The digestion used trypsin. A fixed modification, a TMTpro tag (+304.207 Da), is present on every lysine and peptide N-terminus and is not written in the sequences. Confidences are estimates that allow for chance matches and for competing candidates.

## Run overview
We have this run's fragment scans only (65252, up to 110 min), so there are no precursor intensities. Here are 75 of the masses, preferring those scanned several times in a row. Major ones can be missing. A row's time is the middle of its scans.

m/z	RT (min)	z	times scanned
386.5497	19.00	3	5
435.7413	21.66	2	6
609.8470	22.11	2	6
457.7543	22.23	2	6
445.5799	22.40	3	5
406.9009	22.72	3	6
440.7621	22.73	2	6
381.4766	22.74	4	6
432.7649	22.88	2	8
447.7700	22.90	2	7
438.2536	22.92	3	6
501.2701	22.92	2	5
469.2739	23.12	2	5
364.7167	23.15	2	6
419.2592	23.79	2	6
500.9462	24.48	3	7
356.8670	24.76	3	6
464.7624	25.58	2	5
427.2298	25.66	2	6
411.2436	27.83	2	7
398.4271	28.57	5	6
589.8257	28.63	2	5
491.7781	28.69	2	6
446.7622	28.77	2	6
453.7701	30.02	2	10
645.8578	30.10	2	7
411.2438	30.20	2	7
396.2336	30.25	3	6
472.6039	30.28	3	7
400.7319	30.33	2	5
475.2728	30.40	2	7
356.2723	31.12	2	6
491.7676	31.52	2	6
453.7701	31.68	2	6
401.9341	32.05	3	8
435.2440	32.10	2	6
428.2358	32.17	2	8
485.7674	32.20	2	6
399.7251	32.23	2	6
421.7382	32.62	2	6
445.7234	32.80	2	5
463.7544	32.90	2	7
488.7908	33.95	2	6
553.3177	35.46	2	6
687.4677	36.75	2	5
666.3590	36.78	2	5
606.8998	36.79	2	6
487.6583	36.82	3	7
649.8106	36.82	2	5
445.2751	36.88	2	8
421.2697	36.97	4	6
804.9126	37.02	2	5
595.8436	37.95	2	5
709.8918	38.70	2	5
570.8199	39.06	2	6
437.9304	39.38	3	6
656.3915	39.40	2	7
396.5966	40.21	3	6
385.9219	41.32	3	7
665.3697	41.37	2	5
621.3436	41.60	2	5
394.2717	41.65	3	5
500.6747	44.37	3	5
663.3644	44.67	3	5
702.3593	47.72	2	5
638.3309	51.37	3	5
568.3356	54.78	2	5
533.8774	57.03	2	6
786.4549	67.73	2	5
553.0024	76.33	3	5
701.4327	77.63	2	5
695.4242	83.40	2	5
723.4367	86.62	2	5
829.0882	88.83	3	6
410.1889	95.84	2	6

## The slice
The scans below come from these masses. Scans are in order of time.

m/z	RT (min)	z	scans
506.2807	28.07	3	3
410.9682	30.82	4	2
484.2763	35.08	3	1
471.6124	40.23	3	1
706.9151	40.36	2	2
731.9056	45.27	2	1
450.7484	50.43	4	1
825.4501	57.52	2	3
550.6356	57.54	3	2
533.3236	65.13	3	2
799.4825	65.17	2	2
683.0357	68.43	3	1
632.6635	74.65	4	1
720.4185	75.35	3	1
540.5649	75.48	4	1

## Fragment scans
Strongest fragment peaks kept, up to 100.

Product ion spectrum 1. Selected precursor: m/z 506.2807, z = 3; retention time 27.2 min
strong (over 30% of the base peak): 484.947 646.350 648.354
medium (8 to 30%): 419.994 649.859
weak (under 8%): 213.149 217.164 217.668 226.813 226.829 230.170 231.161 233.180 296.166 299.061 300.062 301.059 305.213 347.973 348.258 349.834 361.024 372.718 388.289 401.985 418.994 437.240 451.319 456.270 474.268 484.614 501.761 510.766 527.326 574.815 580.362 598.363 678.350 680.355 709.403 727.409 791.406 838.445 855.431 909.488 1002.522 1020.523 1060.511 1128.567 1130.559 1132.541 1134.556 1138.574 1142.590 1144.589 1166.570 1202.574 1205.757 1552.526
Top hit: RM[Oxidation]AEEEK
Match probability: 90%
Not ruled out: none close
Fragment assignments: 451.319 is y_1 | 580.362 is y_2 | 709.403 is y_3 | 838.445 is y_4 | 909.488 is y_5 | 231.161 is b_1 2+ | 296.166 is b_2-NH3 2+ | 791.406 is b_4-NH3 | 484.947 is prec-CH4SO 3+ | 305.213 is whole tag

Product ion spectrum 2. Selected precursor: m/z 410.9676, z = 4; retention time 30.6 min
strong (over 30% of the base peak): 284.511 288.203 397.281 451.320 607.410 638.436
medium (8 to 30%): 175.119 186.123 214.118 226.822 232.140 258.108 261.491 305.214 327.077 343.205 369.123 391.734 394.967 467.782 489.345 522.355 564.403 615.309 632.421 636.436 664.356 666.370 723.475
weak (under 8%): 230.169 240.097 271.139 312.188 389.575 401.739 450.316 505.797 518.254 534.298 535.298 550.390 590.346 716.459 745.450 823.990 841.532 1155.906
Top hit: SHRPPM[Oxidation]PDDLR
Match probability: 99%
Not ruled out: none close
Fragment assignments: 175.119 is y_1 | 288.203 is y_2 | 518.254 is y_4 | 615.309 is y_5 | 343.205 is b_3 2+ | 391.734 is b_4 2+ | 261.491 is b_4 3+ | 394.967 is prec-CH4SO 4+ | 305.214 is whole tag

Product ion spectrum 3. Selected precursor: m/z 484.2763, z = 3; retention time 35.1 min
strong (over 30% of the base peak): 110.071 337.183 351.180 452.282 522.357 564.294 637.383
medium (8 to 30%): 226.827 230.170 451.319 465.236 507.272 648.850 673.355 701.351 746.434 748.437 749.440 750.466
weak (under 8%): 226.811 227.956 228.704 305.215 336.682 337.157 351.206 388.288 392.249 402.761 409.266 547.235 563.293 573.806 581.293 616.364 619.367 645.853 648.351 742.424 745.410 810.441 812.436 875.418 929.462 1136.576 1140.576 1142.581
Top hit: SDGHIDAK
Match probability: 99%
Not ruled out: none close
Fragment assignments: 451.319 is y_1 | 522.357 is y_2 | 637.383 is y_3 | 750.466 is y_4 | 392.249 is b_1 | 507.272 is b_2 | 564.294 is b_3 | 701.351 is b_4 | 351.180 is b_4 2+ | 929.462 is b_6 | 465.236 is b_6 2+ | 619.367 is y_3-H2O | 673.355 is a_4 | 110.071 is immonium H | 305.215 is whole tag

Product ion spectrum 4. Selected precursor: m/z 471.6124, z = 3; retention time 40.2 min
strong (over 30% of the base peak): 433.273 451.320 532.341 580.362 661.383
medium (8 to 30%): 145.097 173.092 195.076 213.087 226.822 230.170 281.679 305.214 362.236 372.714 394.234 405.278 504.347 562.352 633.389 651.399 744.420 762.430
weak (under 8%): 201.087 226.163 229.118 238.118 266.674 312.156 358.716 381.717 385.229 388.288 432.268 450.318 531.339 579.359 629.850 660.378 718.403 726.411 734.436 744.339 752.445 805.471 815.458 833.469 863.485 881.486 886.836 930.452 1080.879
Top hit: GAVETAEK
Match probability: 99%
Not ruled out: none close
Fragment assignments: 451.320 is y_1 | 226.163 is y_1 2+ | 580.362 is y_2 | 651.399 is y_3 | 752.445 is y_4 | 881.486 is y_5 | 362.236 is b_1 | 433.273 is b_2 | 532.341 is b_3 | 661.383 is b_4 | 762.430 is b_5 | 833.469 is b_6 | 562.352 is y_2-H2O | 281.679 is y_2-H2O 2+ | 633.389 is y_3-H2O | 734.436 is y_4-H2O | 863.485 is y_5-H2O | 744.420 is b_5-H2O | 815.458 is b_6-H2O | 405.278 is a_2 | 504.347 is a_3 | 805.471 is a_6 | 145.097 is internal-TA-CO | 173.092 is internal-TA | 201.087 is internal-AE | 229.118 is internal-VE | 305.214 is whole tag

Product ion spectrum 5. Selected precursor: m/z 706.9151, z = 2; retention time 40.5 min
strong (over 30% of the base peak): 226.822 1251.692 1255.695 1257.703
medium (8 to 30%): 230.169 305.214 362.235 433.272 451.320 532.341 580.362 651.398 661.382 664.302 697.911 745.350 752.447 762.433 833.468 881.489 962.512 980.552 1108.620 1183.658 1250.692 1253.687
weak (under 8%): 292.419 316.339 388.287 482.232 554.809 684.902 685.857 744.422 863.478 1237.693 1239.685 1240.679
Same neutral mass as scan 4, in a different charge state and at about the same time. Recurring here: that scan's b_4, b_5, b_6, y_1, y_2, y_3, y_4 and y_5.
Top hit: GAVETAEK
Match probability: 99%
Not ruled out: none close
Fragment assignments: 451.320 is y_1 | 580.362 is y_2 | 651.398 is y_3 | 752.447 is y_4 | 881.489 is y_5 | 980.552 is y_6 | 362.235 is b_1 | 433.272 is b_2 | 532.341 is b_3 | 661.382 is b_4 | 762.433 is b_5 | 833.468 is b_6 | 962.512 is b_7 | 863.478 is y_5-H2O | 744.422 is b_5-H2O | 697.911 is prec-H2O 2+ | 305.214 is whole tag

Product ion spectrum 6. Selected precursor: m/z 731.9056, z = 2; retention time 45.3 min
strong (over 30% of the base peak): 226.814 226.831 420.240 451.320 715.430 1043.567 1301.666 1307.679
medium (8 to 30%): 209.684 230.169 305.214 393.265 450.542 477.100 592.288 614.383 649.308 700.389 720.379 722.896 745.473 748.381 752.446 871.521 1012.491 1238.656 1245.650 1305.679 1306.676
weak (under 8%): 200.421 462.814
Top hit: N[Deamidated]GDGVTYK
Match probability: 99%
Not ruled out: none close
Fragment assignments: 451.320 is y_1 | 614.383 is y_2 | 715.430 is y_3 | 871.521 is y_5 | 1043.567 is y_7 | 420.240 is b_1 | 592.288 is b_3 | 649.308 is b_4 | 748.381 is b_5 | 1012.491 is b_7 | 720.379 is a_5 | 722.896 is prec-H2O 2+ | 305.214 is whole tag

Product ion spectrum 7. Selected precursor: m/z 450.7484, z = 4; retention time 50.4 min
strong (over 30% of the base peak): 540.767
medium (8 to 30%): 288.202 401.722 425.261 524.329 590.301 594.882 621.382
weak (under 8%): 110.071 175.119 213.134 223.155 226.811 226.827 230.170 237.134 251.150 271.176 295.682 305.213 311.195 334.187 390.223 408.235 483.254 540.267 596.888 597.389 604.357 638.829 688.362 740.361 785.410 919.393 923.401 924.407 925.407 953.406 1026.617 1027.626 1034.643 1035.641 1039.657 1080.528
Top hit: ERPDYDVPVHLR
Match probability: 99%
Not ruled out: none close
Fragment assignments: 175.119 is y_1 | 288.202 is y_2 | 425.261 is y_3 | 213.134 is y_3 2+ | 524.329 is y_4 | 621.382 is y_5 | 311.195 is y_5 2+ | 295.682 is b_2 2+ | 401.722 is b_4 2+ | 483.254 is b_5 2+ | 1080.528 is b_6 | 540.767 is b_6 2+ | 590.301 is b_7 2+ | 638.829 is b_8 2+ | 688.362 is b_9 2+ | 271.176 is y_2-NH3 | 408.235 is y_3-NH3 | 604.357 is y_5-NH3 | 785.410 is b_4-NH3 | 223.155 is internal-HL-CO | 237.134 is internal-VH | 251.150 is internal-HL | 334.187 is internal-PVH | 110.071 is immonium H | 305.213 is whole tag

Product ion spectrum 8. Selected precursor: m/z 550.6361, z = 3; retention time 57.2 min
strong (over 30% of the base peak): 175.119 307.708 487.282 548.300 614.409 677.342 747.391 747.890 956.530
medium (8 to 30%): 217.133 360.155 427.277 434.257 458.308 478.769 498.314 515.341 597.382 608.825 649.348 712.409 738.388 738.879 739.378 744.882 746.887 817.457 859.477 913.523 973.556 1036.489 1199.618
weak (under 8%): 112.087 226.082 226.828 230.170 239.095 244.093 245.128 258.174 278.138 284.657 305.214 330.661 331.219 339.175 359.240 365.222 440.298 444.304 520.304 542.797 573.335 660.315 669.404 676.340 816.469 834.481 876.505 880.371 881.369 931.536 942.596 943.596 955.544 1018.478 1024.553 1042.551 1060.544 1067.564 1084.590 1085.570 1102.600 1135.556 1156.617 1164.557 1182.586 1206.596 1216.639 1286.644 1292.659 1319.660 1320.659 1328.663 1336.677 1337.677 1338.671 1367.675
Top hit: ENEPFDVALRR
Match probability: 99%
Not ruled out: none close
Fragment assignments: 175.119 is y_1 | 331.219 is y_2 | 444.304 is y_3 | 515.341 is y_4 | 258.174 is y_4 2+ | 614.409 is y_5 | 307.708 is y_5 2+ | 365.222 is y_6 2+ | 876.505 is y_7 | 973.556 is y_8 | 487.282 is y_8 2+ | 1102.600 is y_9 | 1216.639 is y_10 | 608.825 is y_10 2+ | 434.257 is b_1 | 548.300 is b_2 | 677.342 is b_3 | 1036.489 is b_6 | 1135.556 is b_7 | 1206.596 is b_8 | 738.388 is b_10 2+ | 427.277 is y_3-NH3 | 498.314 is y_4-NH3 | 597.382 is y_5-NH3 | 712.409 is y_6-NH3 | 859.477 is y_7-NH3 | 955.544 is y_8-H2O | 956.530 is y_8-NH3 | 478.769 is y_8-NH3 2+ | 1084.590 is y_9-H2O | 1085.570 is y_9-NH3 | 542.797 is y_9-H2O 2+ | 1199.618 is y_10-NH3 | 660.315 is b_3-NH3 | 1018.478 is b_6-H2O | 520.304 is a_2 | 649.348 is a_3 | 217.133 is internal-PF-CO | 226.082 is internal-NE-H2O | 244.093 is internal-NE | 245.128 is internal-PF | 360.155 is internal-PFD | 440.298 is internal-VALR | 112.087 is immonium R-NH3 | 305.214 is whole tag

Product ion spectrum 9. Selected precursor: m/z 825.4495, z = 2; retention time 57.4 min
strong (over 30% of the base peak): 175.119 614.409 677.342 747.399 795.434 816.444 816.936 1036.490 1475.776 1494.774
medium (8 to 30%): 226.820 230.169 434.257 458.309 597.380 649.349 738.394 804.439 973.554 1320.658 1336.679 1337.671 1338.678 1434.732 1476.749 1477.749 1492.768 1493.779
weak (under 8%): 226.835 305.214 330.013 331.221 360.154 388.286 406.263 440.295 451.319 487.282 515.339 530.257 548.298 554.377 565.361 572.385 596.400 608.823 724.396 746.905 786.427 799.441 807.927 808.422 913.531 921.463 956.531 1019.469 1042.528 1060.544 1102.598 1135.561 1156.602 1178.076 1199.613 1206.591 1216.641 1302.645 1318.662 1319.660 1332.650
Same neutral mass as scan 8, at another charge and at about the same time. Shared peaks include scan 8's y_2, y_4, y_5, y_8, y_8 2+, y_9, y_10 and y_10 2+.
Top hit: ENEPFDVALRR
Match probability: 99%
Not ruled out: none close
Fragment assignments: 175.119 is y_1 | 331.221 is y_2 | 515.339 is y_4 | 614.409 is y_5 | 973.554 is y_8 | 487.282 is y_8 2+ | 1102.598 is y_9 | 1216.641 is y_10 | 608.823 is y_10 2+ | 434.257 is b_1 | 548.298 is b_2 | 677.342 is b_3 | 921.463 is b_5 | 1036.490 is b_6 | 1135.561 is b_7 | 1206.591 is b_8 | 1475.776 is b_10 | 738.394 is b_10 2+ | 597.380 is y_5-NH3 | 956.531 is y_8-NH3 | 1199.613 is y_10-NH3 | 1019.469 is b_6-NH3 | 1302.645 is b_9-NH3 | 406.263 is a_1 | 649.349 is a_3 | 816.444 is prec-H2O 2+ | 816.936 is prec-NH3 2+ | 360.154 is internal-PFD | 440.295 is internal-VALR | 530.257 is internal-PFDVA | 305.214 is whole tag

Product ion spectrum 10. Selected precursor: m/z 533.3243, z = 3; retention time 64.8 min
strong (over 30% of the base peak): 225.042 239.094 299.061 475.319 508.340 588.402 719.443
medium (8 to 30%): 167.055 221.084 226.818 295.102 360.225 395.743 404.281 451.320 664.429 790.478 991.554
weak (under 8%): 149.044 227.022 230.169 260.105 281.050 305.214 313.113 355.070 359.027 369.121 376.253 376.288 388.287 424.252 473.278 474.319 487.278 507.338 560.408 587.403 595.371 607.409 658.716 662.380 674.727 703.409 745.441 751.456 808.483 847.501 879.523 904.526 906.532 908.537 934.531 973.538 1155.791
Top hit: VAIMAGSGVGK
Match probability: 99%
Not ruled out: none close
Fragment assignments: 451.320 is y_1 | 508.340 is y_2 | 607.409 is y_3 | 664.429 is y_4 | 751.456 is y_5 | 808.483 is y_6 | 879.523 is y_7 | 404.281 is b_1 | 475.319 is b_2 | 588.402 is b_3 | 719.443 is b_4 | 790.478 is b_5 | 847.501 is b_6 | 934.531 is b_7 | 991.554 is b_8 | 395.743 is y_6-H2O 2+ | 973.538 is b_8-H2O | 376.288 is a_1 | 560.408 is a_3 | 906.532 is a_7 | 260.105 is internal-MAG | 305.214 is whole tag

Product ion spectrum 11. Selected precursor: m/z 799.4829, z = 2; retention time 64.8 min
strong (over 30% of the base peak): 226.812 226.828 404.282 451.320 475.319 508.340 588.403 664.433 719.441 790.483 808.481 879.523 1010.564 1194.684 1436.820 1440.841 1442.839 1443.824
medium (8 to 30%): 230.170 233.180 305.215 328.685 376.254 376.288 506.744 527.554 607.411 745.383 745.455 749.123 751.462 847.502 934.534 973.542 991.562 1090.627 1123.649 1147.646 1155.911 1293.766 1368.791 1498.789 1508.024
Same neutral mass as scan 10, at another charge and at about the same time. Recurring here: that scan's b_8, y_1, y_2, y_3, y_4, y_5, y_6 and y_7.
Top hit: VAIMAGSGVGK
Match probability: 99%
Not ruled out: none close
Fragment assignments: 451.320 is y_1 | 508.340 is y_2 | 607.411 is y_3 | 664.433 is y_4 | 751.462 is y_5 | 808.481 is y_6 | 879.523 is y_7 | 1010.564 is y_8 | 1123.649 is y_9 | 1194.684 is y_10 | 404.282 is b_1 | 475.319 is b_2 | 588.403 is b_3 | 719.441 is b_4 | 790.483 is b_5 | 847.502 is b_6 | 934.534 is b_7 | 991.562 is b_8 | 1090.627 is b_9 | 1147.646 is b_10 | 973.542 is b_8-H2O | 376.288 is a_1 | 305.215 is whole tag

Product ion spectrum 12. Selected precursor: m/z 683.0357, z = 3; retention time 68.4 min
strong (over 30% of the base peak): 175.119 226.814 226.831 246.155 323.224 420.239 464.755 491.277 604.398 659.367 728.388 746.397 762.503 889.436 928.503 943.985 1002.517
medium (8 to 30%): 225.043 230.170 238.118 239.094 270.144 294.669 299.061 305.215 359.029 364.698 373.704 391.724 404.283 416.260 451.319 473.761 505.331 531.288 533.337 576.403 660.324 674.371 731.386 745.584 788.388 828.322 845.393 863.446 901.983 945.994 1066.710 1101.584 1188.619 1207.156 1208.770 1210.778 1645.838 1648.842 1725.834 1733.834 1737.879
Top hit: DAPASISVITQEDLQR
Match probability: 99%
Not ruled out: none close
Fragment assignments: 175.119 is y_1 | 416.260 is y_3 | 531.288 is y_4 | 660.324 is y_5 | 788.388 is y_6 | 889.436 is y_7 | 1002.517 is y_8 | 1101.584 is y_9 | 1188.619 is y_10 | 420.239 is b_1 | 491.277 is b_2 | 659.367 is b_4 | 746.397 is b_5 | 728.388 is b_5-H2O | 928.503 is b_7-H2O | 305.215 is whole tag

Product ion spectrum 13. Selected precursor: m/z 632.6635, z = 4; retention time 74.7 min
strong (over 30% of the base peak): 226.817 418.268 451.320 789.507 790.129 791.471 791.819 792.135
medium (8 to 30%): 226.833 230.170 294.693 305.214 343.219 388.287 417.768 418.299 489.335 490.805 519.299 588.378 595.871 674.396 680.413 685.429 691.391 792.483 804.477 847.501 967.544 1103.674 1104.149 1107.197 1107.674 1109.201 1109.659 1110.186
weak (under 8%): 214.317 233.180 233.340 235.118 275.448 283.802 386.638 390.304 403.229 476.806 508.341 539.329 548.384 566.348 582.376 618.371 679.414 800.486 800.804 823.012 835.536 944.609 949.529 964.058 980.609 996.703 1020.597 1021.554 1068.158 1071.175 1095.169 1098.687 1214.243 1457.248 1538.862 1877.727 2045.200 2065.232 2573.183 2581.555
Top hit: NKEPILEVLKK
Match probability: 90%
Not ruled out: none close
Fragment assignments: 451.320 is y_1 | 996.703 is y_3 | 548.384 is y_4 2+ | 980.609 is b_3 | 490.805 is b_3 2+ | 539.329 is b_4 2+ | 595.871 is b_5 2+ | 823.012 is b_9 2+ | 417.768 is b_2-NH3 2+ | 305.214 is whole tag

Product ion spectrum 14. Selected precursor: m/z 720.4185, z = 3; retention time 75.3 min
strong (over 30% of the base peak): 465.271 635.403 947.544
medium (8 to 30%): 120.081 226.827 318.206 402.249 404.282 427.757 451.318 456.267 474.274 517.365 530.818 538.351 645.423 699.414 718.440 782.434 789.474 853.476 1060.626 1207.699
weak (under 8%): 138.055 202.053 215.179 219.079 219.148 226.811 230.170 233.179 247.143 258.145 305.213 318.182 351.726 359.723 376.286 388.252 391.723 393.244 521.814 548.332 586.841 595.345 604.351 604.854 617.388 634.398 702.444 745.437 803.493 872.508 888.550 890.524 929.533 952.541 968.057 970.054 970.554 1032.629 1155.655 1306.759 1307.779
Top hit: VIQGTSGLFVAM[Oxidation]PSK
Match probability: 99%
Not ruled out: none close
Fragment assignments: 451.318 is y_1 | 538.351 is y_2 | 635.403 is y_3 | 318.206 is y_3 2+ | 782.434 is y_4 | 391.723 is y_4 2+ | 853.476 is y_5 | 952.541 is y_6 | 404.282 is b_1 | 517.365 is b_2 | 645.423 is b_3 | 702.444 is b_4 | 803.493 is b_5 | 890.524 is b_6 | 947.544 is b_7 | 1060.626 is b_8 | 1207.699 is b_9 | 1306.759 is b_10 | 617.388 is y_3-H2O | 718.440 is y_4-CH4SO | 359.723 is y_4-CH4SO 2+ | 789.474 is y_5-CH4SO | 888.550 is y_6-CH4SO | 872.508 is b_6-H2O | 929.533 is b_7-H2O | 376.286 is a_1 | 1032.629 is a_8 | 219.079 is internal-AM[Oxidation] | 219.148 is internal-FV-CO | 247.143 is internal-FV | 258.145 is internal-SGL | 318.182 is internal-GLF | 120.081 is immonium F | 305.213 is whole tag

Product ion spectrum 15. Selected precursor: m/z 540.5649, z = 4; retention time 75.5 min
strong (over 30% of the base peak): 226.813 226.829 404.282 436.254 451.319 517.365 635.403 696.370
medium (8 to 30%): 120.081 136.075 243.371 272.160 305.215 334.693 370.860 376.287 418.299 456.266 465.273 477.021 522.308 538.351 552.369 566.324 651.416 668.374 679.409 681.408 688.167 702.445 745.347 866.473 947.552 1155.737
Same neutral mass as scan 14, in a different charge state and at about the same time. Recurring here: that scan's b_1, b_2, b_4, b_7, y_1, y_2 and y_3.
Top hit: VIQGTSGLFVAM[Oxidation]PSK
Match probability: 99%
Not ruled out: none close
Fragment assignments: 451.319 is y_1 | 538.351 is y_2 | 635.403 is y_3 | 404.282 is b_1 | 517.365 is b_2 | 702.445 is b_4 | 947.552 is b_7 | 376.287 is a_1 | 120.081 is immonium F | 305.215 is whole tag

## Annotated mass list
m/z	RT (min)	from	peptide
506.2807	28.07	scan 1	RM[Oxidation]AEEEK
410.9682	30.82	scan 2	SHRPPM[Oxidation]PDDLR
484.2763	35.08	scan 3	SDGHIDAK
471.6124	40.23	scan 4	GAVETAEK
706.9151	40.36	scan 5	GAVETAEK
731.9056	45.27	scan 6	N[Deamidated]GDGVTYK
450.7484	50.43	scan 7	ERPDYDVPVHLR
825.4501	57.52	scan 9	ENEPFDVALRR
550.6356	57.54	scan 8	ENEPFDVALRR
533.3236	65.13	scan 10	VAIMAGSGVGK
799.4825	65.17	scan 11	VAIMAGSGVGK
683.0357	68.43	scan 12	DAPASISVITQEDLQR
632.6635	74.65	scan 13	NKEPILEVLKK
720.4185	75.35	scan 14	VIQGTSGLFVAM[Oxidation]PSK
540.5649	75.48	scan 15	VIQGTSGLFVAM[Oxidation]PSK